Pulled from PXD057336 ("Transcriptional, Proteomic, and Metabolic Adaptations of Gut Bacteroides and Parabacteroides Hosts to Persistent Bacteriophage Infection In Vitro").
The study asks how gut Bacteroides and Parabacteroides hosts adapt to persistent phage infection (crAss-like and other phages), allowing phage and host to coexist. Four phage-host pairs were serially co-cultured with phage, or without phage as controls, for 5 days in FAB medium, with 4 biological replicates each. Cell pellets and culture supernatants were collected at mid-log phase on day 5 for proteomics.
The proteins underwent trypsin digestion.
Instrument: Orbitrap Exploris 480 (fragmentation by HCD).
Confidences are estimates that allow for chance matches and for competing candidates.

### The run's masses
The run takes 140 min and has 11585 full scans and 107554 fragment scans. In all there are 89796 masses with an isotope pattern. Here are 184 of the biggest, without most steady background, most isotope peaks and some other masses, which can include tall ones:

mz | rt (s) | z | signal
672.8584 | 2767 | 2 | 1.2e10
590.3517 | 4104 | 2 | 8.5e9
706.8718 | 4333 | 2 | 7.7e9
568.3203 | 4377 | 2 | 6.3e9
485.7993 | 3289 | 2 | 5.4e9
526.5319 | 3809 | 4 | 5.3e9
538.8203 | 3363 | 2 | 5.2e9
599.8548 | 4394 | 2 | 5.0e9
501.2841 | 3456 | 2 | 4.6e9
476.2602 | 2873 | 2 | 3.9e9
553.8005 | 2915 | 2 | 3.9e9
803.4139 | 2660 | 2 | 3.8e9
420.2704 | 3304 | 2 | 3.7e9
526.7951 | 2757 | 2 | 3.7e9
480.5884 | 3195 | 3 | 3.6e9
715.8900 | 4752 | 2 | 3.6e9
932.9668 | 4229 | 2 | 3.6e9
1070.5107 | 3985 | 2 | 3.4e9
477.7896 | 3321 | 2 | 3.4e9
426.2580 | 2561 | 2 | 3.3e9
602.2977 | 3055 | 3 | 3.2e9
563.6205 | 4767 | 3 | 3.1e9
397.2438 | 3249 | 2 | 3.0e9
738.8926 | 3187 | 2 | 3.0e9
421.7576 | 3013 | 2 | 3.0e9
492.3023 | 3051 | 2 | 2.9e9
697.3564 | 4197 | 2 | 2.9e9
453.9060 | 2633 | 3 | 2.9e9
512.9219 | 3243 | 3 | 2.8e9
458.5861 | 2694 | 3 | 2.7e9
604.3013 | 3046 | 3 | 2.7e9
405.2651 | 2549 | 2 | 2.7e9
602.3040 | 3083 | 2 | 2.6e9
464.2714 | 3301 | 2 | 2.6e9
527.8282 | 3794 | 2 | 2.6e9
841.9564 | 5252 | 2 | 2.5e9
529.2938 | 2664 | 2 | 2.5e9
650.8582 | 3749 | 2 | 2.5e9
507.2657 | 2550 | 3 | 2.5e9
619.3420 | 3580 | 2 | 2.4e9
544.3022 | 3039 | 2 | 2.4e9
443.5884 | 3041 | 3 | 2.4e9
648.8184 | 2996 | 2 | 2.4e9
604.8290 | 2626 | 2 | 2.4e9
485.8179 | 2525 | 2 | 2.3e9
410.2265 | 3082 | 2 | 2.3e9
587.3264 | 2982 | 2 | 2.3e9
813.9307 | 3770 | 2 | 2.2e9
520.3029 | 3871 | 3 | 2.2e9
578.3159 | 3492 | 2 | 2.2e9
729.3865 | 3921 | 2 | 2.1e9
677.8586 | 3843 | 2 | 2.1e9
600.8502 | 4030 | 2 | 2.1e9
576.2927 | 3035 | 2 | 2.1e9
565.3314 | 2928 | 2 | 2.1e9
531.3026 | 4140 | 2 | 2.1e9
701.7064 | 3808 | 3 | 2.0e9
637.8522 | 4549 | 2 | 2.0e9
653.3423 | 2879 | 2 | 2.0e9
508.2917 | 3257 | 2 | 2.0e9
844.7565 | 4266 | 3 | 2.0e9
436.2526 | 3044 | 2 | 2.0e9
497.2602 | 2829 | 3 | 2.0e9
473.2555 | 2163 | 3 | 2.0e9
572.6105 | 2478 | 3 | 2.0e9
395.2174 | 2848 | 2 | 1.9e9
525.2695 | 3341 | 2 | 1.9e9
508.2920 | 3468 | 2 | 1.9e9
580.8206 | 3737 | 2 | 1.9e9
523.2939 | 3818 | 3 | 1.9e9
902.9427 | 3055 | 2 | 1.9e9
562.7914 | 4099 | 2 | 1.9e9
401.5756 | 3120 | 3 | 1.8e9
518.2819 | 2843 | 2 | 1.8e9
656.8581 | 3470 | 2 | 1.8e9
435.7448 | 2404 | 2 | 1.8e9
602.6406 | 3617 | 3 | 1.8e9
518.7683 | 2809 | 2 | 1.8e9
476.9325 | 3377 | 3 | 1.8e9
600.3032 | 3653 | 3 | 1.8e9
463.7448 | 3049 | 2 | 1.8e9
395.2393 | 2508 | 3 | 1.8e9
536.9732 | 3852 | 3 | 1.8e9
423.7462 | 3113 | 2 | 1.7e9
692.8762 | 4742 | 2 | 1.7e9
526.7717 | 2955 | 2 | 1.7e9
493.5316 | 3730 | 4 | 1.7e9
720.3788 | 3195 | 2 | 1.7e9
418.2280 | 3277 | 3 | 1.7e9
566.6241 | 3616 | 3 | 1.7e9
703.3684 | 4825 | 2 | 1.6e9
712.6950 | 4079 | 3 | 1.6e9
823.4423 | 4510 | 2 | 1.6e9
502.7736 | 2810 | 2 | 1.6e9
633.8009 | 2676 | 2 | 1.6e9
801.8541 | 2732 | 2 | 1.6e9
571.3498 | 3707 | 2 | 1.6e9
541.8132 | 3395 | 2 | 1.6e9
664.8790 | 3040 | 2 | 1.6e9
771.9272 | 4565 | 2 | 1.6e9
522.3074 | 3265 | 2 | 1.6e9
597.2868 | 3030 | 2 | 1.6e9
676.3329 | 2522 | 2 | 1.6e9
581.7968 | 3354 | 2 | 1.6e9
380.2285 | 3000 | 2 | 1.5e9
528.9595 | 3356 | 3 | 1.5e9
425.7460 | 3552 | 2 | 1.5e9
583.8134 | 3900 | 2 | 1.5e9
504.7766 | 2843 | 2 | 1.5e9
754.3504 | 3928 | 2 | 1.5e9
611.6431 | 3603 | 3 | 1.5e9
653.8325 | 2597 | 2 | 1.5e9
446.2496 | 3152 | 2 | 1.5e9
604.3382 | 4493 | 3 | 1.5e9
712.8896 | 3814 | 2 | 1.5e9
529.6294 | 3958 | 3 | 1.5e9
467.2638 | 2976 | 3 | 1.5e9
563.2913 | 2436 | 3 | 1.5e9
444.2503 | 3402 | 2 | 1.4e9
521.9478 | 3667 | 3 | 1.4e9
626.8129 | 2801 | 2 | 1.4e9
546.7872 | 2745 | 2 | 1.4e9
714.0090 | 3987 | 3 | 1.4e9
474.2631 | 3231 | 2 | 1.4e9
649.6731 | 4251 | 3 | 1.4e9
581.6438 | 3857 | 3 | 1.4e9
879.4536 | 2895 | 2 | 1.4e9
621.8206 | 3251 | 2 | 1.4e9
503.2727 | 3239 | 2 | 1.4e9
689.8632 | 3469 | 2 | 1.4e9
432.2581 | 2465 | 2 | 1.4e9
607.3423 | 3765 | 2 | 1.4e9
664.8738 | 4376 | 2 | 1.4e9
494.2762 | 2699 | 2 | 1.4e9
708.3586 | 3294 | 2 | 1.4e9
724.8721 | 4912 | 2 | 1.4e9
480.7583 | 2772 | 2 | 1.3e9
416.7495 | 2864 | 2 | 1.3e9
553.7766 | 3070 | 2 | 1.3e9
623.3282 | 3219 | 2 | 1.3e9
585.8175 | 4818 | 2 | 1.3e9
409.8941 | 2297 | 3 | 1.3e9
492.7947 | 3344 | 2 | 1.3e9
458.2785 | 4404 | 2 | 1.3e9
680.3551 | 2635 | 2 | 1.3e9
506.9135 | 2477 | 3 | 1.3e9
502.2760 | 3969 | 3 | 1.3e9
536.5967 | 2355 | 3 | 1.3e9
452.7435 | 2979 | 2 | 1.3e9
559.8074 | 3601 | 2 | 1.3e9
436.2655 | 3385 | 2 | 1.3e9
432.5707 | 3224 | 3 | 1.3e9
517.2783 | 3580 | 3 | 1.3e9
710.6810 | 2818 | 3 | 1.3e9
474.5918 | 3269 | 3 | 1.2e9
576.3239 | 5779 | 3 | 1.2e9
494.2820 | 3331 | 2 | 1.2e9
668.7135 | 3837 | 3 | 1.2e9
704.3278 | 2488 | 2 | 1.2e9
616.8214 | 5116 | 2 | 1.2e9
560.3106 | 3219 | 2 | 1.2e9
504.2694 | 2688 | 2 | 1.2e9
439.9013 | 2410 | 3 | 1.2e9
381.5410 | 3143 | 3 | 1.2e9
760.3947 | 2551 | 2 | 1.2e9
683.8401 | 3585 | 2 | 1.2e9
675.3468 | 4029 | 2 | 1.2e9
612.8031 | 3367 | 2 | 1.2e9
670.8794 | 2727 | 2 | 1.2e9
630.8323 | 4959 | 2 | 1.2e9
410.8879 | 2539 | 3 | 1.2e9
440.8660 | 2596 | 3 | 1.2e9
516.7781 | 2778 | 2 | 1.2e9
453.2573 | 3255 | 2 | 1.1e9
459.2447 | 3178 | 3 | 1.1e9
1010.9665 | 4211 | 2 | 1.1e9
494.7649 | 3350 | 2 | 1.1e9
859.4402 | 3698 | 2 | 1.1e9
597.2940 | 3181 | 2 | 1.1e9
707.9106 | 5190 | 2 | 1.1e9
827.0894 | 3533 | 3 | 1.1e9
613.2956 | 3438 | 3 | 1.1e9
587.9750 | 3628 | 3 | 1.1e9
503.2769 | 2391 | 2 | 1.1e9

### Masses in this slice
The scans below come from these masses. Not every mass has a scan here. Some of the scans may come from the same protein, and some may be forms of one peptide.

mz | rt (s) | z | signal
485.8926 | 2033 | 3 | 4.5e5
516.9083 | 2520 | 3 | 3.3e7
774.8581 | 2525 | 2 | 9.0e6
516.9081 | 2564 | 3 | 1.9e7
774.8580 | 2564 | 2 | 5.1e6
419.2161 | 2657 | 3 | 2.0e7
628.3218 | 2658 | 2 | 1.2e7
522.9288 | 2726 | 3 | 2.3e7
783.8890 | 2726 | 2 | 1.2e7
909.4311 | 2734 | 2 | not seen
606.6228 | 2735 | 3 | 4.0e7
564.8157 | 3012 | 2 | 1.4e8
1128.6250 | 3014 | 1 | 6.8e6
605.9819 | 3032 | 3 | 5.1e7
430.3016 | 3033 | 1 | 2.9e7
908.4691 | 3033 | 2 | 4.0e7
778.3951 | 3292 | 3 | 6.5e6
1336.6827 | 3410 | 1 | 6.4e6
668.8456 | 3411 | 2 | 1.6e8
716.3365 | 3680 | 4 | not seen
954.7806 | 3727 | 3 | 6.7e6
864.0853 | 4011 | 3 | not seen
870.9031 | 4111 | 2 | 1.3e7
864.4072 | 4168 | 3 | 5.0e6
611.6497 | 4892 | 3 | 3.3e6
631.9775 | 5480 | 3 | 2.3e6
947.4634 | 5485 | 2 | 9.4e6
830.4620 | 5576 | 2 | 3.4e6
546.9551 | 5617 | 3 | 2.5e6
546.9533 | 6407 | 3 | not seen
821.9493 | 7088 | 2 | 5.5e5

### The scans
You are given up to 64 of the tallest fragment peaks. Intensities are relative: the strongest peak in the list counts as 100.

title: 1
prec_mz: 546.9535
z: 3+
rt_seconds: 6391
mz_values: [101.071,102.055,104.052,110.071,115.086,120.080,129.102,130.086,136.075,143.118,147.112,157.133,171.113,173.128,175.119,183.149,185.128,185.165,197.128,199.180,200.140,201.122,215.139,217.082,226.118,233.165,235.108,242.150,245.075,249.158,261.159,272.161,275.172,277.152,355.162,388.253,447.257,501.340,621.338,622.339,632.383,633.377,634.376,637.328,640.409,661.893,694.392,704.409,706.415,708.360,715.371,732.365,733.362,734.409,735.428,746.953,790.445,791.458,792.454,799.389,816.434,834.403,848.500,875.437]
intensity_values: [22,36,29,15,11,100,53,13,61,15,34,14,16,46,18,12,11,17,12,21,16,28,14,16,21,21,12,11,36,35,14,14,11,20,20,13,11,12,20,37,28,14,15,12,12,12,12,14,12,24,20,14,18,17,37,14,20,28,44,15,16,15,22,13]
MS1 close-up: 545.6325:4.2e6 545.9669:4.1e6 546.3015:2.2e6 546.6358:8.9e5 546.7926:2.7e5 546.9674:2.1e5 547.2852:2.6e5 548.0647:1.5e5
Explained peaks: 102.06 (immonium E); 104.05 (immonium M); 110.07 (immonium H); 175.12 (y1)
Ranking:
#1 MGLLIEEEAIEHVR | uncertain, 55%
From: Phosphoribosylformylglycinamidine synthase (purL, A0AAQ0RRG0, Bacteroides intestinalis), if the peptide is right
Probably co-isolated: LYTPQEISAMILQK/3 at m/z 545.63, with 147.11 (y1); 275.17 (y2); 277.15 (b2); 388.25 (y3); 501.34 (y4); 632.38 (y5); 790.45 (y7)

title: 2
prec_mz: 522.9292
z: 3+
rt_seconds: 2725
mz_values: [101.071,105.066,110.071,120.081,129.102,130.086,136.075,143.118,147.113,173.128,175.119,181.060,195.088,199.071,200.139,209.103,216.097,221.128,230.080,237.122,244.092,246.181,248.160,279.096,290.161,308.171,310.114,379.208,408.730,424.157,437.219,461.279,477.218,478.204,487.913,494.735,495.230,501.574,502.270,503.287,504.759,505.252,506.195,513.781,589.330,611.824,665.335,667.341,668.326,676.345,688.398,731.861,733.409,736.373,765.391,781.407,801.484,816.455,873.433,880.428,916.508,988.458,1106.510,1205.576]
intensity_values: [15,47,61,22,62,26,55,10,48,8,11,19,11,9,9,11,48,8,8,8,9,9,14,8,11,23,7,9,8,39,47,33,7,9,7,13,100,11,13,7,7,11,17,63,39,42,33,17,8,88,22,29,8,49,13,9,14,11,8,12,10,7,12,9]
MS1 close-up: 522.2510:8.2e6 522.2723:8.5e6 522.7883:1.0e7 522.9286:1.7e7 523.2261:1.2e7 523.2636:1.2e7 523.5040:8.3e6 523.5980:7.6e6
Explained peaks: 101.07 (immonium Q); 129.10 (y1-H2O); 130.09 (y1-NH3); 136.08 (immonium Y); 147.11 (y1); 199.07 (b2-NH3); 216.10 (b2); 246.18 (y2); 461.28 (y8++); 611.82 (y11++); 667.34 (y12-H2O++); 676.35 (y12++); 731.86 (y13-NH3++)
Ranking:
#1 SQEGEDARLYTAVK | probable, 90%
From: Phosphoribosylformylglycinamidine synthase (purL, A0AAQ0RRG0, Bacteroides intestinalis)
Probably co-isolated: QDLVNQVTK/2 at m/z 522.79, with 244.09 (b2); 248.16 (y2); 589.33 (y5); 688.40 (y6); 801.48 (y7); 916.51 (y8)

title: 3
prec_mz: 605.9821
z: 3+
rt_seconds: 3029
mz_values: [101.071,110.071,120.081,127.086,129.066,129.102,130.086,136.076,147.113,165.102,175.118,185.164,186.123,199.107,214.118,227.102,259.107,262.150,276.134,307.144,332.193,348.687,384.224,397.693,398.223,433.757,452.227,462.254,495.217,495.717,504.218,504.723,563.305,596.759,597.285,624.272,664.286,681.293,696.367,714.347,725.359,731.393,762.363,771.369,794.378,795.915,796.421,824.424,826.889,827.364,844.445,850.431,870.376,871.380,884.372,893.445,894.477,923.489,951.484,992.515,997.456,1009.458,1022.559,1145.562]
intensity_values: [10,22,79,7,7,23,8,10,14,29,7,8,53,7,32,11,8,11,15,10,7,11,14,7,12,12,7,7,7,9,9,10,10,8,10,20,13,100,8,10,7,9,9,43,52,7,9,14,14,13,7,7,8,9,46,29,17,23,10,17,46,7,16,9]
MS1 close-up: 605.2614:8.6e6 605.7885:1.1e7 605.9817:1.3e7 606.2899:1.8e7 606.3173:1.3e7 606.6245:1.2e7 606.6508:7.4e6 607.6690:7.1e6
Explained peaks: 101.07 (a2); 129.07 (b2); 136.08 (immonium Y); 175.12 (y1); 397.69 (y7++); 452.23 (y3); 462.25 (b10++); 624.27 (y5); 681.29 (y6); 725.36 (b8); 731.39 (y14++); 794.38 (y7); 795.92 (y15++); 796.42 (y15++ 13C); 824.42 (b9); 844.45 (y16++); 893.45 (y8); 923.49 (b10); 992.52 (y9); 1022.56 (b11)
Ranking:
#1 GAPEAGNKVVVIGGDNYR | secure, 99%
From: Phosphoribosylformylglycinamidine synthase (purL, A0AAQ0RRG0, Bacteroides intestinalis)
Probably co-isolated: NVLGYTDADSR/2 at m/z 605.79, with 214.12 (b2); 262.15 (y2); 384.22 (b4); 664.29 (y6); 884.37 (y8); 997.46 (y9)

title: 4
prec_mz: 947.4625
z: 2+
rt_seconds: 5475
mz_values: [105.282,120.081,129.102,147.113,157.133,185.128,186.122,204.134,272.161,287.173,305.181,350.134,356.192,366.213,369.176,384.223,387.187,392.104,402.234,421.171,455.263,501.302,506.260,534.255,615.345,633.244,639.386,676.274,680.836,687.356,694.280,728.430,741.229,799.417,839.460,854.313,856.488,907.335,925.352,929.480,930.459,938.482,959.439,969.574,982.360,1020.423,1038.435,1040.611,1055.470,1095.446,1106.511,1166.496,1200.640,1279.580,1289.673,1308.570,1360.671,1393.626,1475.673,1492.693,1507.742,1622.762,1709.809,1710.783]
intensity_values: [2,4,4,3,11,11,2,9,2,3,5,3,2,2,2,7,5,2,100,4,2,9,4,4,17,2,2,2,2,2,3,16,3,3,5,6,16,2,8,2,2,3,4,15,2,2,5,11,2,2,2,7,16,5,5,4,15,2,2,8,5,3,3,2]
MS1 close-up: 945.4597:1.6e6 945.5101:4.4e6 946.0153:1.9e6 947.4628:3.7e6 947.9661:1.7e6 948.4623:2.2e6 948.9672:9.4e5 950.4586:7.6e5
Explained peaks: 120.08 (immonium F); 129.10 (y1-H2O); 147.11 (y1); 157.13 (a2); 185.13 (b2); 186.12 (y2-H2O); 204.13 (y2); 272.16 (b3); 287.17 (y3-H2O); 305.18 (y3); 350.13 (SDF internal); 356.19 (QIN internal); 369.18 (b4-H2O); 384.22 (y4-H2O); 387.19 (b4); 392.10 (C(+57.02)C(+57.02)A internal); 402.23 (y4); 455.26 (QINV internal); 501.30 (y5); 506.26 (a5); 534.26 (b5); 615.35 (y6); 676.27 (b6-H2O); 680.84 (y12++); 694.28 (b6); 728.43 (y7); 839.46 (y8-NH3); 854.31 (b7); 856.49 (y8); 907.34 (b8-H2O); 925.35 (b8); 969.57 (y9); 1020.42 (b9-H2O); 1038.44 (b9); 1040.61 (y10); 1166.50 (b10); 1200.64 (y11); 1279.58 (b11); 1360.67 (y12); 1393.63 (b12); 1475.67 (b13-NH3); 1492.69 (b13); 1507.74 (y13); 1622.76 (y14); 1709.81 (y15)
Ranking:
#1 ALSDFC(+57.02)C(+57.02)ALQINVPTGK | secure, 99%
From: Phosphoribosylformylglycinamidine synthase (purL, A0AAQ0RRG0, Bacteroides intestinalis)

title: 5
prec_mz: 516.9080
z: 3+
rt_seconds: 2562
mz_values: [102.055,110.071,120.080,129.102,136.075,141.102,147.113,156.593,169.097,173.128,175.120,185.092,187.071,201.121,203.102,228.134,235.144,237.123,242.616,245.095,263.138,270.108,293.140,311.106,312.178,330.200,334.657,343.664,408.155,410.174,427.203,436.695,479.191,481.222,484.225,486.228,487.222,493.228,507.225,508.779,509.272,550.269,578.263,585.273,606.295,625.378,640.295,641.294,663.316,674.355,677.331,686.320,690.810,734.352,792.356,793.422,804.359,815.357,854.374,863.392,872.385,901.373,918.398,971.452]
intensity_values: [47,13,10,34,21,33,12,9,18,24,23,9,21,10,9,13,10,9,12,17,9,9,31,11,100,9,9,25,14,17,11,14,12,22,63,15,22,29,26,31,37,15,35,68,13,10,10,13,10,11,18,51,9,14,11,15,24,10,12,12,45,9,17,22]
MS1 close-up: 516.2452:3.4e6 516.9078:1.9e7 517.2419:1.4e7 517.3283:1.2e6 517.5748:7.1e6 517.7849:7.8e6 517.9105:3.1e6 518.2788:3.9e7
Explained peaks: 102.06 (immonium E); 110.07 (immonium H); 136.08 (immonium Y); 141.10 (a2); 156.59 (y2++); 169.10 (b2); 175.12 (y1); 185.09 (TT-H2O internal); 187.07 (GE internal); 203.10 (TT internal); 235.14 (YV-CO internal); 242.62 (y4++); 245.10 (PM(+15.99) internal); 263.14 (YV internal); 293.14 (y5++); 311.11 (M(+15.99)Y internal); 312.18 (y2); 334.66 (y6-H2O++); 343.66 (y6++); 408.16 (PM(+15.99)Y internal); 410.17 (y3-NH3); 427.20 (y3); 436.70 (y8++); 479.19 (b4); 484.23 (y4); 486.23 (y9++); 493.23 (y13+++); 507.23 (PM(+15.99)YV internal); 550.27 (a5); 578.26 (b5); 585.27 (y5); 606.30 (PM(+15.99)YVV internal); 663.32 (PM(+15.99)YVVG internal); 677.33 (b6); 686.32 (y6); 690.81 (y12++); 734.35 (b7); 815.36 (y7); 854.37 (y8-H2O); 863.39 (b8); 872.39 (y8); 971.45 (y9)
Ranking:
#1 APM(+15.99)YVVGETTGDHR | secure, 99%
From: Phosphoribosylformylglycinamidine synthase (purL, A0AAQ0RRG0, Bacteroides intestinalis)

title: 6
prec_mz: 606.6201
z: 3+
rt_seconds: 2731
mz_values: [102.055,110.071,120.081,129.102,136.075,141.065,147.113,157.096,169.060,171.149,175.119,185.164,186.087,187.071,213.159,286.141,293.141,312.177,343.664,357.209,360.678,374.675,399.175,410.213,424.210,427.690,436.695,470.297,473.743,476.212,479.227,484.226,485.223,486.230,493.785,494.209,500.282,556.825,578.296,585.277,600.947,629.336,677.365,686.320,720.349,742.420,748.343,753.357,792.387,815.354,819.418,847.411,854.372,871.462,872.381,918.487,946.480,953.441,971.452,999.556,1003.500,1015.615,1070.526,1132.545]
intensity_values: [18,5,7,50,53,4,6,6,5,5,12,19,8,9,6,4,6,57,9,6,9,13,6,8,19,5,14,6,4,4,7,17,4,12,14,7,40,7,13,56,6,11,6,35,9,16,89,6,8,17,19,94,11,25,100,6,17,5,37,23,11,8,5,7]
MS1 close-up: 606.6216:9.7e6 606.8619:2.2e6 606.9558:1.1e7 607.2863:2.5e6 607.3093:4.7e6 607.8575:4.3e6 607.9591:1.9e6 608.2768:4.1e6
Compared with scan 5, the neutral mass is about 269.14 Da heavier. Shared peaks include that scan's y2, y4, y6, y6++, y8, y8++, y9 and y9++. Moved by the same mass: scan 5's b4 to 748.34 (b6 here), b5 to 847.41 (b7 here), b6 to 946.48 (b8 here), b7 to 1003.50 (b9 here), b8 to 1132.55 (b10 here).
Explained peaks: 102.06 (a1); 110.07 (immonium H); 129.10 (VG-CO internal); 136.08 (immonium Y); 157.10 (VG internal); 169.06 (GE-H2O internal); 175.12 (y1); 187.07 (GE internal); 286.14 (VGE internal); 293.14 (b5++); 312.18 (y2); 343.66 (y6++); 374.68 (b6++); 399.18 (y7-H2O++); 424.21 (b7++); 427.69 (y8-H2O++); 436.70 (y8++); 473.74 (b8++); 484.23 (y4); 486.23 (y9++); 585.28 (b5); 600.95 (precursor-NH3+++); 686.32 (y6); 720.35 (a6); 748.34 (b6); 819.42 (a7); 847.41 (b7); 854.37 (y8-H2O); 872.38 (y8); 918.49 (a8); 946.48 (b8); 953.44 (y9-H2O); 971.45 (y9); 1003.50 (b9); 1070.53 (y10); 1132.55 (b10)
Ranking:
#1 ERAPMYVVGETTGDHR | probable, 90%
From: Phosphoribosylformylglycinamidine synthase (purL, A0AAQ0RRG0, Bacteroides intestinalis)

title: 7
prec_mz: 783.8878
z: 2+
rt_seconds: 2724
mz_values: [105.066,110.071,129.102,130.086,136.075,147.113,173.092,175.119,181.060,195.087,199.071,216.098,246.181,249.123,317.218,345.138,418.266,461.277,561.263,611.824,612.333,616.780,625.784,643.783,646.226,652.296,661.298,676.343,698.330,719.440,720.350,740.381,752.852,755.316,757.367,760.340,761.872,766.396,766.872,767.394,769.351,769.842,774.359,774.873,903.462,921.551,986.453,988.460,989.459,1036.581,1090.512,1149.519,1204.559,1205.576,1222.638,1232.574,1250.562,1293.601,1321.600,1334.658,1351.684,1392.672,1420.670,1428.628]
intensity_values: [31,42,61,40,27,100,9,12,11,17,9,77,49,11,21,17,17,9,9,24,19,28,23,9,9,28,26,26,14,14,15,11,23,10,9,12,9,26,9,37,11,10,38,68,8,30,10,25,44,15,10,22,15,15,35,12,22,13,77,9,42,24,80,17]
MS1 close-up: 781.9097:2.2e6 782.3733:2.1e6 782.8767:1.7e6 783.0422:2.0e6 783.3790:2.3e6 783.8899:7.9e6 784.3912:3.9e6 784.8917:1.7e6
The same neutral mass as scan 2, in a different charge state and at about the same time. The peaks in common include scan 2's b2, y1, y2, y8++, y11++ and y12++.
Explained peaks: 129.10 (y1-H2O); 130.09 (y1-NH3); 136.08 (immonium Y); 147.11 (y1); 173.09 (TA internal); 199.07 (b2-NH3); 216.10 (b2); 246.18 (y2); 317.22 (y3); 345.14 (b3); 418.27 (y4); 461.28 (y8++); 611.82 (y11++); 616.78 (b11-H2O++); 625.78 (b11++); 646.23 (b6); 652.30 (b12-H2O++); 661.30 (b12++); 676.34 (y12++); 740.38 (y13++); 921.55 (y8); 986.45 (b9); 1036.58 (y9); 1149.52 (b10); 1222.64 (y11); 1250.56 (b11); 1293.60 (a12); 1321.60 (b12); 1334.66 (y12-NH3); 1351.68 (y12); 1392.67 (a13); 1420.67 (b13)
Ranking:
#1 SQEGEDARLYTAVK | secure, 99%
From: Phosphoribosylformylglycinamidine synthase (purL, A0AAQ0RRG0, Bacteroides intestinalis)

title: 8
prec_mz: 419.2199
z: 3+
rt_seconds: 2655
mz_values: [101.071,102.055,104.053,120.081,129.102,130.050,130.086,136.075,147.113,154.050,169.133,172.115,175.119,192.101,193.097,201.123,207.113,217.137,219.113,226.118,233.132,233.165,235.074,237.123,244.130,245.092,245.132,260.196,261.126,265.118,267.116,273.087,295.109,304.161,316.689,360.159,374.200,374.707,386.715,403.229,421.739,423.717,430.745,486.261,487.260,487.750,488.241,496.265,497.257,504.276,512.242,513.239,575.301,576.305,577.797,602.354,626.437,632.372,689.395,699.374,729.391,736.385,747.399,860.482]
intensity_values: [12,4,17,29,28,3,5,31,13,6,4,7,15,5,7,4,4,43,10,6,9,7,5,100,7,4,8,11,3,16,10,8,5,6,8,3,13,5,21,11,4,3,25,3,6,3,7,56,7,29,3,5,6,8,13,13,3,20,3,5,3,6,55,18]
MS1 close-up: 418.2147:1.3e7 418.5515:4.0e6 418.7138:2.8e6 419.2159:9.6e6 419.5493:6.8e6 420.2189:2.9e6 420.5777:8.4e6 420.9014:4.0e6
Explained peaks: 102.06 (immonium E); 104.05 (immonium M); 136.08 (immonium Y); 175.12 (y1); 201.12 (TV internal); 217.14 (MI-CO internal); 237.12 (a2); 244.13 (y4-NH3++); 245.13 (MI internal); 265.12 (b2); 267.12 (YM-CO internal); 295.11 (YM internal); 304.16 (y2); 316.69 (y5++); 360.16 (MID internal); 374.20 (y6++); 403.23 (y3); 421.74 (y7-H2O++); 430.75 (y7++); 487.75 (y8-NH3++); 496.27 (y8++); 504.28 (y4); 577.80 (y9++); 632.37 (y5); 729.39 (y6-H2O); 747.40 (y6); 860.48 (y7)
Ranking:
#1 TYMIDKTVER | probable, 90%
From: Phosphoribosylformylglycinamidine synthase (purL, A0AAQ0RRG0, Bacteroides intestinalis)

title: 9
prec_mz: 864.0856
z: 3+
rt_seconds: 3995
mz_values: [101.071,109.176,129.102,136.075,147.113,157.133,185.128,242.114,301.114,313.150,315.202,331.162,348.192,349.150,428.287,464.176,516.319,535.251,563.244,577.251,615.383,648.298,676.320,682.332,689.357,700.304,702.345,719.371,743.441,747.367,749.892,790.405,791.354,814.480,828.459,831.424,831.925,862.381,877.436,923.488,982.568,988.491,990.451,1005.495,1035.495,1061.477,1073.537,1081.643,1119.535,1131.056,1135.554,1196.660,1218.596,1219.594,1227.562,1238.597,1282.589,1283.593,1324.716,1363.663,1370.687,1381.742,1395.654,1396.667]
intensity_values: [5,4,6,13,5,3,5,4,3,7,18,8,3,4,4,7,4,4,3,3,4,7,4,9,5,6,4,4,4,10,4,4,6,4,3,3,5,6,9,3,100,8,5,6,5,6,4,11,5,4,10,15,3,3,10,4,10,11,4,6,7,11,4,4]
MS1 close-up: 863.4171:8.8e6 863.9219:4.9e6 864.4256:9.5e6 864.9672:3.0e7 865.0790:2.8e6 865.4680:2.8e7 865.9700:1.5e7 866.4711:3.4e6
Explained peaks: 682.33 (y14++); 689.36 (y7); 700.30 (b6); 790.41 (y8); 877.44 (y9); 1005.50 (y11); 1119.54 (y12); 1227.56 (b11); 1363.66 (y14)
Ranking:
#1 AETHNFPTTVEPFNGASTGTGGEIR | probable, 90%
From: Phosphoribosylformylglycinamidine synthase (purL, A0AAQ0RRG0, Bacteroides intestinalis)
Probably co-isolated: ALYGQDVPAAQVQLQK/2 at m/z 864.97, with 147.11 (y1); 185.13 (b2); 348.19 (b3); 615.38 (y5); 648.30 (b6); 743.44 (y6); 747.37 (b7); 814.48 (y7); 982.57 (y9); 1196.66 (y11); 1324.72 (y12); 1381.74 (y13)

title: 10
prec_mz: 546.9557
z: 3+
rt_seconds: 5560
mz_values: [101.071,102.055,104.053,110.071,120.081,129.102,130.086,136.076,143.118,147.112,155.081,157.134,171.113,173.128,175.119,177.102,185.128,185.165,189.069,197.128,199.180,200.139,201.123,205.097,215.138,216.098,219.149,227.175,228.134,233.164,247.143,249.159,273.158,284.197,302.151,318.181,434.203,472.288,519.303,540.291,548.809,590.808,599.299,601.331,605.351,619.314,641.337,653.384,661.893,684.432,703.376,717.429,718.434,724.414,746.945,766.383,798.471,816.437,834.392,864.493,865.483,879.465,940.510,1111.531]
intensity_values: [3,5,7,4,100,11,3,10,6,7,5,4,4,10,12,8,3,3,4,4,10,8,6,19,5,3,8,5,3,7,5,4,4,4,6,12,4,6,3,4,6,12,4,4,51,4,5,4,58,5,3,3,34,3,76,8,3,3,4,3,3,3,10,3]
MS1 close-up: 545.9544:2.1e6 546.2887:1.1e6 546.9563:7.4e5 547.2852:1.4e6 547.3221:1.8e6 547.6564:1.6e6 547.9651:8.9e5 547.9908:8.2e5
Explained peaks: 102.06 (immonium E); 104.05 (immonium M); 110.07 (immonium H); 175.12 (y1); 189.07 (b2); 302.15 (b3); 318.18 (y5-H2O++); 540.29 (y4); 653.38 (y5); 724.41 (y6); 1111.53 (y9)
Ranking:
#1 MGLLIEEEAIEHVR | probable, 90%
From: Phosphoribosylformylglycinamidine synthase (purL, A0AAQ0RRG0, Bacteroides intestinalis)

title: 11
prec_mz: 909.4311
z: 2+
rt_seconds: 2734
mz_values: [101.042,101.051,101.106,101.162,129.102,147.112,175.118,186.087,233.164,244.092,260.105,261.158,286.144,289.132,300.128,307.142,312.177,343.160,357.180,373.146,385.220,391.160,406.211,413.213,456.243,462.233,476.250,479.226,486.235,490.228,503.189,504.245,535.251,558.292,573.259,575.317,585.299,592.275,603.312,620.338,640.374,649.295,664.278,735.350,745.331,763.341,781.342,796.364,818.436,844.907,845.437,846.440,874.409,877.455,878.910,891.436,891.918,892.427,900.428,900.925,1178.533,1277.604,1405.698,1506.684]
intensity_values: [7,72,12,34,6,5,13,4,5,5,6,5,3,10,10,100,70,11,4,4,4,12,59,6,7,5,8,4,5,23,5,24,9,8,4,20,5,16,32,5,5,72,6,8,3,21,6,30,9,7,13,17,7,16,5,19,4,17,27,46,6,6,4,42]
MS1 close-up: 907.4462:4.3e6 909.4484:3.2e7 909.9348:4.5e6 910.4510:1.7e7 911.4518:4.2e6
Explained peaks: 175.12 (y1); 312.18 (y2); 745.33 (b14-NH3++); 844.91 (y15++); 900.43 (precursor-H2O++); 900.93 (precursor-NH3++); 1506.68 (b14)
Ranking:
#1 ERAPMYVVGETTGDHR | probable, 90%
From: Phosphoribosylformylglycinamidine synthase (purL, A0AAQ0RRG0, Bacteroides intestinalis)

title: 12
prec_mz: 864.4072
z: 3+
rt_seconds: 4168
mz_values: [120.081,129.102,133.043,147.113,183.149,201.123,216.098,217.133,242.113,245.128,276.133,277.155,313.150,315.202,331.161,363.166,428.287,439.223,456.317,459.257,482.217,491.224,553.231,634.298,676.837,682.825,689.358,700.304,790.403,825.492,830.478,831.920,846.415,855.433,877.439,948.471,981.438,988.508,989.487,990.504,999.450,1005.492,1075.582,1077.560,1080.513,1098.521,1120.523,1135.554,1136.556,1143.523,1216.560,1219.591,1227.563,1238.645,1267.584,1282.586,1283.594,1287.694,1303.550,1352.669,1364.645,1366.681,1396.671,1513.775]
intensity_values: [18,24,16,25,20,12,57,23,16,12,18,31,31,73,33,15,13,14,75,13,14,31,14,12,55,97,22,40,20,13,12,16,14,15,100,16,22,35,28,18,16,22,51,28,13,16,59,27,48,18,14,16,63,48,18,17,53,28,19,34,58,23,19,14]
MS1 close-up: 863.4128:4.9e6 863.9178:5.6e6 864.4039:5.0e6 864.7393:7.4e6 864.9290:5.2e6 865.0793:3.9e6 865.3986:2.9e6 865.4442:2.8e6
Against scan 9, the neutral mass is about 0.96 Da heavier. Recurring here: scan 9's b6, b11, y7, y8, y9 and y11. Moved by the same mass, divided by the ion's charge: scan 9's y12 to 1120.52, y14 to 1364.65, y14++ to 682.83.
Explained peaks: 120.08 (immonium F); 216.10 (GAS internal); 439.22 (y9++); 491.22 (b9-H2O++); 553.23 (b5); 634.30 (y13++); 682.83 (y14++); 689.36 (y7); 700.30 (b6); 790.40 (y8); 877.44 (y9); 948.47 (y10); 981.44 (b9-H2O); 999.45 (b9); 1005.49 (y11); 1080.51 (b10-H2O); 1098.52 (b10); 1120.52 (y12); 1227.56 (b11); 1267.58 (y13); 1364.65 (y14)
Ranking:
#1 AETHNFPTTVEPFN(+0.98)GASTGTGGEIR | secure, 99%
From: Phosphoribosylformylglycinamidine synthase (purL, A0AAQ0RRG0, Bacteroides intestinalis)

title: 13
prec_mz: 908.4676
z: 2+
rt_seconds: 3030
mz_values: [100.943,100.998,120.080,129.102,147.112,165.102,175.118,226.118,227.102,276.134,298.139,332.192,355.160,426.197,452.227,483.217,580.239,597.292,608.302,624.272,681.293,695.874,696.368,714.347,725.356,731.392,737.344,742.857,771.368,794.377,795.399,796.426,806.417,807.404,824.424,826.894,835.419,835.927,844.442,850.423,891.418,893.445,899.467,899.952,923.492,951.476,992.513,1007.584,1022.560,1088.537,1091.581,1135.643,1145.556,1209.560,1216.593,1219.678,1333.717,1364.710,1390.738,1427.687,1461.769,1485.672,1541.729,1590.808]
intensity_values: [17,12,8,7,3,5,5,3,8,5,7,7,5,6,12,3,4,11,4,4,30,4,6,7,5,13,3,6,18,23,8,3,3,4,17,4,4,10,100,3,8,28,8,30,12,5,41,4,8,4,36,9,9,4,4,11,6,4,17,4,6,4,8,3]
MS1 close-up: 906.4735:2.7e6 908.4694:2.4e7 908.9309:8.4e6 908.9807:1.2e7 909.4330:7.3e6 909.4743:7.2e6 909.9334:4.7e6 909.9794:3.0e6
Same neutral mass as scan 3, in a different charge state and at about the same time. The peaks in common include scan 3's y3, y5, y6, y7, y8, y9, y14++ and y16++.
Explained peaks: 175.12 (y1); 226.12 (b3); 227.10 (PE internal); 298.14 (APE internal); 355.16 (b4); 426.20 (b5); 452.23 (y3); 483.22 (b6); 580.24 (b7-NH3); 624.27 (y5); 681.29 (y6); 695.87 (y13++); 725.36 (b8); 731.39 (y14++); 794.38 (y7); 796.43 (a9); 806.42 (b9-H2O); 807.40 (b9-NH3); 824.42 (b9); 835.93 (y16-NH3++); 844.44 (y16++); 893.45 (y8); 899.47 (precursor-H2O++); 899.95 (precursor-NH3++); 923.49 (b10); 992.51 (y9); 1022.56 (b11); 1091.58 (y10); 1135.64 (b12); 1219.68 (y11); 1333.72 (y12); 1364.71 (b15); 1390.74 (y13); 1461.77 (y14); 1590.81 (y15)
Ranking:
#1 GAPEAGNKVVVIGGDNYR | secure, 99%
From: Phosphoribosylformylglycinamidine synthase (purL, A0AAQ0RRG0, Bacteroides intestinalis)

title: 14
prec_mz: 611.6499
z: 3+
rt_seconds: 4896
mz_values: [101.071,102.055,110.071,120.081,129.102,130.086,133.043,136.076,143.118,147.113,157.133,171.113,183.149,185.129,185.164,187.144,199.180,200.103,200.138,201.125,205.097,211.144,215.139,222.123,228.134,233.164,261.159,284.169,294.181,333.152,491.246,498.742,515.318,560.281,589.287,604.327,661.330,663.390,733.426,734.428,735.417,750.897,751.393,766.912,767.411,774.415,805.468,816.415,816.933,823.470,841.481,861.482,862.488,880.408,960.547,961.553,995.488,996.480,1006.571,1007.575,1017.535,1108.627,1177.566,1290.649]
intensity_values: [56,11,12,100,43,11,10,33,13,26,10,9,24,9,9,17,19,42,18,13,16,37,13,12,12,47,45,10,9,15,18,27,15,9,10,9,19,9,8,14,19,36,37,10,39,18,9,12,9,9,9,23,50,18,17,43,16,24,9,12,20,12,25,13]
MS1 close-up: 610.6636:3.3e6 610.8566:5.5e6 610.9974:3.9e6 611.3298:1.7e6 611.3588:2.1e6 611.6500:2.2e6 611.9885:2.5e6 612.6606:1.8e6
Explained peaks: 101.07 (immonium Q); 102.06 (immonium E); 110.07 (immonium H); 120.08 (immonium F); 129.10 (y1-H2O); 130.09 (y1-NH3); 133.04 (immonium C(cam)); 147.11 (y1); 205.10 (b2); 284.17 (y2); 333.15 (b3); 491.25 (LTFE internal); 560.28 (y4); 589.29 (y10++); 661.33 (y5); 750.90 (y13++); 751.39 (y13++ 13C); 774.42 (y6); 1017.54 (y9); 1177.57 (y10); 1290.65 (y11)
Ranking:
#1 FGQPLIC(+57.02)GSVLTFEHK | secure, 99%
From: Phosphoribosylformylglycinamidine synthase (purL, A0AAQ0RRG0, Bacteroides intestinalis)
Probably co-isolated: IFVGAAFPATVK/2 at m/z 610.85, with 261.16 (b2); 515.32 (y5); 733.43 (y7); 861.48 (y9); 960.55 (y10)

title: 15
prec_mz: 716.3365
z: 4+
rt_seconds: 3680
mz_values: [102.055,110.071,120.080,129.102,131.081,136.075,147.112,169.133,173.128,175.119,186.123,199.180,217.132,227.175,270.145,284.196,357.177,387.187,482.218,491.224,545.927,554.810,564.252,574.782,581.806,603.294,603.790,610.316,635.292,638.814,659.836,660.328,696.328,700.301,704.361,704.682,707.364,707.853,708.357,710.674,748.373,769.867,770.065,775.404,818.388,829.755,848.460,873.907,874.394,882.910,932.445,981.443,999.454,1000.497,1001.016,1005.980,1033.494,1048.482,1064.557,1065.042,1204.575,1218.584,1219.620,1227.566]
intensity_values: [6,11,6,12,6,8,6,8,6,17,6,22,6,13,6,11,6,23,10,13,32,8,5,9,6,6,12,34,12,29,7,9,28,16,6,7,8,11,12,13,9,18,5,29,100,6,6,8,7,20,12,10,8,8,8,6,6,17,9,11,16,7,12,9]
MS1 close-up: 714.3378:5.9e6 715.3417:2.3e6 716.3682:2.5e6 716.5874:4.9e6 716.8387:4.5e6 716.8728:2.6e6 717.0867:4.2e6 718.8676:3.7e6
Compared with scan 12, the neutral mass is about 271.12 Da heavier. Shared peaks include scan 12's b6, b9 and b11. Shifted by that mass, divided by the ion's charge: that scan's y9++ to 574.78 (y11++ here), y13++ to 769.87 (y15++ here), y14++ to 818.39 (y16++ here).
Explained peaks: 102.06 (immonium E); 110.07 (immonium H); 120.08 (immonium F); 175.12 (y1); 357.18 (GGEI internal); 491.22 (b9-H2O++); 545.93 (y16+++); 574.78 (y11++); 638.81 (y13++); 696.33 (y14++); 700.30 (b6); 769.87 (y15++); 818.39 (y16++); 873.91 (y17-H2O++); 874.39 (y17-NH3++); 882.91 (y17++); 932.45 (y18++); 981.44 (b9-H2O); 999.45 (b9); 1033.49 (y20++); 1227.57 (b11)
Ranking:
#1 AETHNFPTTVEPFN(+0.98)GASTGTGGEIRDR | probable, 90%
From: Phosphoribosylformylglycinamidine synthase (purL, A0AAQ0RRG0, Bacteroides intestinalis)

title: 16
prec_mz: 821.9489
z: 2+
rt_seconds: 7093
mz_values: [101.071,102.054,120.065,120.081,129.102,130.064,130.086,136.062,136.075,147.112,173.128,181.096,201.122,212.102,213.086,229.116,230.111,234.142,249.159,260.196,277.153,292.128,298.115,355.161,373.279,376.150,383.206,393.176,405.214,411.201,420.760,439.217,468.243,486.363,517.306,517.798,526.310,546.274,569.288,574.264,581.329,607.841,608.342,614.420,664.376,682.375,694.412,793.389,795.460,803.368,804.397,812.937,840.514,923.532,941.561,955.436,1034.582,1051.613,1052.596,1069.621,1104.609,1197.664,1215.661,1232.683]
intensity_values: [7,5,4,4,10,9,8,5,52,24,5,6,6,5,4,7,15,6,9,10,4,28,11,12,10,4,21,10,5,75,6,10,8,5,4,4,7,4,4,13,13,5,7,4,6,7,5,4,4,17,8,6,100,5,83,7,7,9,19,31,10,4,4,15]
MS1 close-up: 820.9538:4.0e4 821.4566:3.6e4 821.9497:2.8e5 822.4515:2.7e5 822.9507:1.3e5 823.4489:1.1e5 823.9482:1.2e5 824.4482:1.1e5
Explained peaks: 101.07 (immonium Q); 102.05 (immonium E); 129.10 (y1-H2O); 130.09 (y1-NH3); 136.08 (immonium Y); 147.11 (y1); 212.10 (QT-H2O internal); 230.11 (QT internal); 249.16 (LY-CO internal); 260.20 (y2); 277.15 (LY internal); 292.13 (YQ internal); 298.12 (b2); 355.16 (PEQ internal); 373.28 (y3); 383.21 (a3); 393.18 (YQT internal); 405.21 (LYQ internal); 411.20 (b3); 420.76 (y7++); 468.24 (PEQI internal); 486.36 (y4); 526.31 (y9-H2O++); 574.26 (b4); 581.33 (PEQIL internal); 607.84 (y10-H2O++); 608.34 (y10-H2O++ 13C); 614.42 (y5); 664.38 (y11-H2O++); 694.41 (PEQILI internal); 803.37 (b6); 812.94 (precursor-H2O++); 840.51 (y7); 941.56 (y8); 1051.61 (y9-H2O); 1052.60 (y9-NH3); 1069.62 (y9); 1215.66 (y10-NH3); 1232.68 (y10)
Ranking:
#1 (-17.03)-QWLYQTPEQILIK | secure, 99%
From: Phosphoribosylformylglycinamidine synthase (purL, A0AAQ0RRG0, Bacteroides intestinalis)

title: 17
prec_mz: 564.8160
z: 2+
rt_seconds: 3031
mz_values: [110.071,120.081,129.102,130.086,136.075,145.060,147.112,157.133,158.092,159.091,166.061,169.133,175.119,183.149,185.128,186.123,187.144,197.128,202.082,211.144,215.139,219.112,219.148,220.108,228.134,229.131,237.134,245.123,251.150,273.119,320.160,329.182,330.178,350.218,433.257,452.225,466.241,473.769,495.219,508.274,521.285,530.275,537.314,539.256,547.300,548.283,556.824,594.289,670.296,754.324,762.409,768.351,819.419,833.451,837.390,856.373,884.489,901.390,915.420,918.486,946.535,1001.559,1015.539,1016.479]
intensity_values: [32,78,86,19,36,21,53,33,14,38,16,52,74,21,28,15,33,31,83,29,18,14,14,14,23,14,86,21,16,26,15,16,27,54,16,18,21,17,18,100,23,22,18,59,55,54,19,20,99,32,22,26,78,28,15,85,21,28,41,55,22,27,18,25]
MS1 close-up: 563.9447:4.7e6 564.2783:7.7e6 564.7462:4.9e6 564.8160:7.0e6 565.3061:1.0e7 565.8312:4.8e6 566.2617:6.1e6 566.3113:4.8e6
Explained peaks: 129.10 (y1-H2O); 130.09 (y1-NH3); 147.11 (y1); 183.15 (a2); 211.14 (b2); 508.27 (y10++); 819.42 (y8); 918.49 (y9); 1015.54 (y10)
Ranking:
#1 LPVGDQTLSAK | secure, 99%
From: Phosphoribosylformylglycinamidine synthase (purL, A0AAQ0RRG0, Bacteroides intestinalis)
Probably co-isolated: SGGAWMSNYR/2 at m/z 564.74, with 145.06 (b2); 175.12 (y1); 202.08 (b3); 273.12 (b4); 452.23 (y3); 539.26 (y4); 670.30 (y5); 856.37 (y6)

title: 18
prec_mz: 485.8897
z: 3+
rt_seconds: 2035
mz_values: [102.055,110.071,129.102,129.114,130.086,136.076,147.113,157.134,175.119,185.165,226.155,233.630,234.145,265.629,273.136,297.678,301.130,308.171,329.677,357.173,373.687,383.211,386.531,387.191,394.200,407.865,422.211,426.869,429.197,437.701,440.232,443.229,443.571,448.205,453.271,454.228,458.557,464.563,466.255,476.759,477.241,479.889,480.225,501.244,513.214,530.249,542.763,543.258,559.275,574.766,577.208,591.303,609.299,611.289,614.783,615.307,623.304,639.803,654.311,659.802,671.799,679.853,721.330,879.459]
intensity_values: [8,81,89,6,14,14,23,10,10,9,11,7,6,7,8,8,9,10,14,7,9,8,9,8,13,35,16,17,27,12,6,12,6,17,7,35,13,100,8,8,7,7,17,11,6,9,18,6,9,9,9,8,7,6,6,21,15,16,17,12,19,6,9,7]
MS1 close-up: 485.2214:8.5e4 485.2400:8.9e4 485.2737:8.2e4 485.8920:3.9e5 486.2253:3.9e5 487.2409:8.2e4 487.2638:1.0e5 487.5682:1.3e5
Explained peaks: 102.06 (immonium E); 110.07 (immonium H); 129.10 (y1-H2O); 130.09 (y1-NH3); 136.08 (immonium Y); 147.11 (y1); 234.15 (y2); 273.14 (a2); 301.13 (b2); 440.23 (y7++); 479.89 (precursor-H2O+++); 513.21 (b4-CH4SO); 577.21 (b4); 654.31 (y5); 659.80 (y10++); 879.46 (y7)
Ranking:
#1 HYEM(+15.99)PKYEQSK | secure, 99%
From: Phosphoribosylformylglycinamidine synthase (purL, A0AAQ0RRG0, Bacteroides intestinalis)

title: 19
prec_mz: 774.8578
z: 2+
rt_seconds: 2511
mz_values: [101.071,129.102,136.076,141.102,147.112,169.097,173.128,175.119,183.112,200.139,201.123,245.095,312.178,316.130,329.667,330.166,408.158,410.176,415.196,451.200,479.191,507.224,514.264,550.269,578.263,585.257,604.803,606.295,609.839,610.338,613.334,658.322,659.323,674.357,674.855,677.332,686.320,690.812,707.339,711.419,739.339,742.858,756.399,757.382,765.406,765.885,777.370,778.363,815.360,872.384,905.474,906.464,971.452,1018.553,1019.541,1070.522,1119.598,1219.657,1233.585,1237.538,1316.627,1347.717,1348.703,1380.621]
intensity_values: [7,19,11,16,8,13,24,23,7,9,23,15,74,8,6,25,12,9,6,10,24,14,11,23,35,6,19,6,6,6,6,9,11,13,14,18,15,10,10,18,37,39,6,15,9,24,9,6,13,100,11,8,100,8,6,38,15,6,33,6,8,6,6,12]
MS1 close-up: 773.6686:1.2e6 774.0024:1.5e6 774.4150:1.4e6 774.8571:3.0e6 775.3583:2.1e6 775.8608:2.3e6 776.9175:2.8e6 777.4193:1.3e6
Same neutral mass as scan 5, in a different charge state. Recurring here: scan 5's b6, y1, y2, y6, y7, y8, y9 and y12++.
Explained peaks: 136.08 (immonium Y); 141.10 (a2); 169.10 (b2); 175.12 (y1); 245.10 (PM(+15.99) internal); 312.18 (y2); 316.13 (b3); 408.16 (PM(+15.99)Y internal); 410.18 (y3-NH3); 415.20 (b4-CH4SO); 451.20 (a4); 479.19 (b4); 507.22 (PM(+15.99)YV internal); 514.26 (b5-CH4SO); 550.27 (a5); 578.26 (b5); 606.30 (PM(+15.99)YVV internal); 613.33 (b6-CH4SO); 659.32 (b6-H2O); 677.33 (b6); 686.32 (y6); 690.81 (y12++); 707.34 (y13-CH4SO++); 739.34 (y13++); 742.86 (precursor-CH4SO++); 815.36 (y7); 872.38 (y8); 971.45 (y9); 1070.52 (y10); 1233.59 (y11); 1237.54 (b12); 1316.63 (y12-CH4SO); 1380.62 (y12)
Ranking:
#1 APM(+15.99)YVVGETTGDHR | secure, 99%
From: Phosphoribosylformylglycinamidine synthase (purL, A0AAQ0RRG0, Bacteroides intestinalis)

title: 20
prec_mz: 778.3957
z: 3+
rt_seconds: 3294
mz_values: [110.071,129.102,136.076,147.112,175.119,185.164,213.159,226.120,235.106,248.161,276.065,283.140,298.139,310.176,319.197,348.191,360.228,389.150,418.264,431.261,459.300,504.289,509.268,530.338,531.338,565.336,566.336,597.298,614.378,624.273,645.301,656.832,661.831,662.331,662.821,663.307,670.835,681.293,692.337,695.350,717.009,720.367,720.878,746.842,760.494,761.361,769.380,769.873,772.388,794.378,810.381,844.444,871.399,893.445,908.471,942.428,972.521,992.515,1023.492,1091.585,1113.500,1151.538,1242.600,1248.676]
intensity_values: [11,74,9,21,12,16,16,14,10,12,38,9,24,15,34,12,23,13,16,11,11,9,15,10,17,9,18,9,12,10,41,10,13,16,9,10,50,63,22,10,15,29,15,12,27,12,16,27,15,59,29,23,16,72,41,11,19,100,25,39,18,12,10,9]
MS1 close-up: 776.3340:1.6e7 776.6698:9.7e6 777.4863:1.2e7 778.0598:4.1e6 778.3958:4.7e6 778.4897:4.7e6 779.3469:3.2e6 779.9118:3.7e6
Explained peaks: 136.08 (immonium Y); 175.12 (y1); 185.16 (VI-CO internal); 213.16 (VI internal); 226.12 (GAP internal); 276.07 (b2); 298.14 (APE internal); 389.15 (b3); 597.30 (PEAGNK internal); 624.27 (y5); 645.30 (b6); 661.83 (b13-H2O++); 662.33 (b13-H2O++ 13C); 670.84 (b13++); 681.29 (y6); 720.37 (b14++); 772.39 (precursor-NH3+++); 794.38 (y7); 844.44 (y16++); 871.40 (b8); 893.45 (y8); 908.47 (y18++); 942.43 (b9); 972.52 (y19++); 992.52 (y9); 1091.59 (y10); 1113.50 (b11)
Ranking:
#1 DC(+57.02)LKGAPEAGNKVVVIGGDNYR isolated at M+1 | secure, 99%
From: Phosphoribosylformylglycinamidine synthase (purL, A0AAQ0RRG0, Bacteroides intestinalis)

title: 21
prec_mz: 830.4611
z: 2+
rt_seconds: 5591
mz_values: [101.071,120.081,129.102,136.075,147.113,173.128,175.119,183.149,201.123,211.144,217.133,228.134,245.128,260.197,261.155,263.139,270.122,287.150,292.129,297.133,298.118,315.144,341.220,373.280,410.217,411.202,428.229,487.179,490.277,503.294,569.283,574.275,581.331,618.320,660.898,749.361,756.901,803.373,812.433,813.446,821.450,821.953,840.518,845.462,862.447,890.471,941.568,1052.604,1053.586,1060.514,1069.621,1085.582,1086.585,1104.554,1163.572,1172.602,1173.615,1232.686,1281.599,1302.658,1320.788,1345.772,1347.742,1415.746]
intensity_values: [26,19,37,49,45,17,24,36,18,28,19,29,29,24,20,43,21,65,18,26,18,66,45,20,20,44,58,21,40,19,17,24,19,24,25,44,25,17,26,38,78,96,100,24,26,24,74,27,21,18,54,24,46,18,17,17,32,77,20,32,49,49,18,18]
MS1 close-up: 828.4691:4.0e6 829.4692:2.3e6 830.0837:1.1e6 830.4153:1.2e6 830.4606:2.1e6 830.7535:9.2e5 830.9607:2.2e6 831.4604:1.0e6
Against scan 16, this peptide measures about 17.02 Da heavier. The peaks in common include that scan's y1, y2, y3, y7, y8, y9 and y10. Shifted by that mass: that scan's b2 to 315.14, b3 to 428.23.
Explained peaks: 101.07 (a1); 129.10 (y1-H2O); 136.08 (immonium Y); 147.11 (y1); 260.20 (y2); 287.15 (a2); 292.13 (YQ internal); 297.13 (b2-H2O); 298.12 (b2-NH3); 315.14 (b2); 373.28 (y3); 410.22 (b3-H2O); 411.20 (b3-NH3); 428.23 (b3); 581.33 (PEQIL internal); 803.37 (b6-NH3); 821.45 (precursor-H2O++); 821.95 (precursor-H2O++ 13C); 840.52 (y7); 941.57 (y8); 1052.60 (y9-NH3); 1069.62 (y9); 1232.69 (y10); 1345.77 (y11)
Ranking:
#1 QWLYQTPEQILIK | secure, 99%
From: Phosphoribosylformylglycinamidine synthase (purL, A0AAQ0RRG0, Bacteroides intestinalis)
Probably co-isolated: LTLTNPGNTAQLTDDALMDTVQR/3 at m/z 830.08, with 175.12 (y1); 503.29 (y4); 618.32 (y5); 749.36 (y6); 862.45 (y7)

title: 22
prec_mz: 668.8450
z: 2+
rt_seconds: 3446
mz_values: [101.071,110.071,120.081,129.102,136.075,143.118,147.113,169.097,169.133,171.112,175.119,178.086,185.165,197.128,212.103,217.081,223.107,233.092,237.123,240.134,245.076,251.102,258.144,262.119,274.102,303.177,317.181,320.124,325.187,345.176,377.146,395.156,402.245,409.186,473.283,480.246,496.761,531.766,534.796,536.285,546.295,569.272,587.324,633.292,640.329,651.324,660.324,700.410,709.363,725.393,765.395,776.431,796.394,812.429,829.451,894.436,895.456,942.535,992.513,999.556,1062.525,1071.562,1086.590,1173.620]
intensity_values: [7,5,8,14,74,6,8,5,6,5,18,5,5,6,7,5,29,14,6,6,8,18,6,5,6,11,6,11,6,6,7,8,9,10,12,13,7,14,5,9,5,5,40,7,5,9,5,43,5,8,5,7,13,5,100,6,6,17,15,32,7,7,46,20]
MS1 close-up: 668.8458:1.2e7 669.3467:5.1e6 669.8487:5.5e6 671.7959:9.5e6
Explained peaks: 101.07 (immonium Q); 136.08 (immonium Y); 143.12 (GI-CO internal); 171.11 (GI internal); 175.12 (y1); 223.11 (a2); 233.09 (b2-H2O); 240.13 (SGI-H2O internal); 251.10 (b2); 258.14 (SGI internal); 303.18 (y2); 320.12 (b3-H2O); 345.18 (SSGI internal); 377.15 (b4-H2O); 395.16 (b4); 402.25 (y3); 473.28 (y4); 534.80 (y10-H2O++); 587.32 (y5); 700.41 (y6); 812.43 (y7-NH3); 829.45 (y7); 942.54 (y8); 999.56 (y9); 1086.59 (y10); 1173.62 (y11)
Ranking:
#1 YSSGIELNAVQR | secure, 99%
From: Phosphoribosylformylglycinamidine synthase (purL, A0AAQ0RRG0, Bacteroides intestinalis)

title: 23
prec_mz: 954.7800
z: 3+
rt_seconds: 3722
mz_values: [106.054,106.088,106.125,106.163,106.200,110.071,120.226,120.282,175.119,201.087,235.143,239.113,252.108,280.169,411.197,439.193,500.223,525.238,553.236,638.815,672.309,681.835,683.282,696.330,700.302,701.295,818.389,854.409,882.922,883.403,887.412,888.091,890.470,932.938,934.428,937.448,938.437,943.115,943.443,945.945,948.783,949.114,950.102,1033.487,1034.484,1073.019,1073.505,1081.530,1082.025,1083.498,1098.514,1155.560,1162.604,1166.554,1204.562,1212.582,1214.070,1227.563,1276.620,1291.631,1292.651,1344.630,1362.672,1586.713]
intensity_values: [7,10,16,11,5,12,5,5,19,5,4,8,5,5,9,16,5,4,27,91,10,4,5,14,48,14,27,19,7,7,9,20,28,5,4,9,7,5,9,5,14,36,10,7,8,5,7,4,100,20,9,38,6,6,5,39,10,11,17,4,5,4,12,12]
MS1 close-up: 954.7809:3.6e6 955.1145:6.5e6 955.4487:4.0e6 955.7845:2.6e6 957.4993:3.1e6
Same neutral mass as scan 15, in a different charge state. The peaks in common include scan 15's b6, b11, y1, y13++, y14++, y16++, y17++ and y20++.
Explained peaks: 110.07 (immonium H); 175.12 (y1); 201.09 (b2); 239.11 (TH internal); 252.11 (HN internal); 280.17 (y4++); 411.20 (a4); 439.19 (b4); 500.22 (b9++); 525.24 (a5); 553.24 (b5); 638.82 (y13++); 672.31 (a6); 683.28 (b6-NH3); 696.33 (y14++); 700.30 (b6); 818.39 (y16++); 854.41 (y24+++); 882.92 (y17++); 888.09 (y25+++); 943.44 (y9-NH3); 948.78 (precursor-H2O+++); 949.11 (precursor-NH3+++); 1033.49 (y20++); 1073.02 (y21-H2O++); 1073.51 (y21-NH3++); 1082.03 (y21++); 1098.51 (b10); 1155.56 (y22++); 1212.58 (y23++); 1227.56 (b11); 1276.62 (y13); 1344.63 (b26++); 1586.71 (b14)
Ranking:
#1 AETHNFPTTVEPFN(+0.98)GASTGTGGEIRDR | probable, 90%
From: Phosphoribosylformylglycinamidine synthase (purL, A0AAQ0RRG0, Bacteroides intestinalis)

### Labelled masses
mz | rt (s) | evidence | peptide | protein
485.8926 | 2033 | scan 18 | HYEM(+15.99)PKYEQSK | purL
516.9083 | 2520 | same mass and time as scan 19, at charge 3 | APM(+15.99)YVVGETTGDHR | purL
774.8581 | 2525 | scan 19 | APM(+15.99)YVVGETTGDHR | purL
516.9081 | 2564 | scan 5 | APM(+15.99)YVVGETTGDHR | purL
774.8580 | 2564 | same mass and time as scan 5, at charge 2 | APM(+15.99)YVVGETTGDHR | purL
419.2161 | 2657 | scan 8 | TYMIDKTVER | purL
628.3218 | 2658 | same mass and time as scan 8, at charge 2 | TYMIDKTVER | purL
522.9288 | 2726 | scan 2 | SQEGEDARLYTAVK | purL
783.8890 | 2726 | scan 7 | SQEGEDARLYTAVK | purL
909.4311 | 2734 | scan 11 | ERAPMYVVGETTGDHR | purL
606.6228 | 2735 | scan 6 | ERAPMYVVGETTGDHR | purL
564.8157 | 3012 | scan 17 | LPVGDQTLSAK | purL
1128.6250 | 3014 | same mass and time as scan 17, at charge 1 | LPVGDQTLSAK | purL
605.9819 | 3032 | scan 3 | GAPEAGNKVVVIGGDNYR | purL
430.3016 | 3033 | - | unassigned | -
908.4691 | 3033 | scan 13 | GAPEAGNKVVVIGGDNYR | purL
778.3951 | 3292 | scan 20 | DC(+57.02)LKGAPEAGNKVVVIGGDNYR isolated at M+1 | purL
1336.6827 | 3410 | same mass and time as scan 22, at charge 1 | YSSGIELNAVQR | purL
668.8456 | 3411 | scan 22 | YSSGIELNAVQR | purL
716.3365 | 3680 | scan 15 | AETHNFPTTVEPFN(+0.98)GASTGTGGEIRDR | purL
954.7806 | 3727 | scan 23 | AETHNFPTTVEPFN(+0.98)GASTGTGGEIRDR | purL
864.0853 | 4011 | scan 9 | AETHNFPTTVEPFNGASTGTGGEIR | purL
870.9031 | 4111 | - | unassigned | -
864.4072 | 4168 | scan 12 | AETHNFPTTVEPFN(+0.98)GASTGTGGEIR | purL
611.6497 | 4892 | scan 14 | FGQPLIC(+57.02)GSVLTFEHK | purL
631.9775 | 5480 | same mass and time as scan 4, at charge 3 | ALSDFC(+57.02)C(+57.02)ALQINVPTGK | purL
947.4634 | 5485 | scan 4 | ALSDFC(+57.02)C(+57.02)ALQINVPTGK | purL
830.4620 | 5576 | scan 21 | QWLYQTPEQILIK | purL
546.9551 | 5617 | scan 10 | MGLLIEEEAIEHVR | purL
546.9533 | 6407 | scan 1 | MGLLIEEEAIEHVR (uncertain) | purL, if the peptide is right
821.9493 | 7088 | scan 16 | (-17.03)-QWLYQTPEQILIK | purL

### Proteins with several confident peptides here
- Scans 2, 3, 4, 5, 6, 7, 8, 9, 10, 11, 12, 13, 14, 15, 16, 17, 18, 19, 20, 21, 22 and 23: 15 peptides of Phosphoribosylformylglycinamidine synthase (purL, A0AAQ0RRG0, Bacteroides intestinalis). These scans cover residues 246-272, 309-321, 333-348, 373-394, 410-421, 476-486, 497-510, 516-531, 557-577 and 692-722 of its 1234 residues. Scan 1 may belong here too.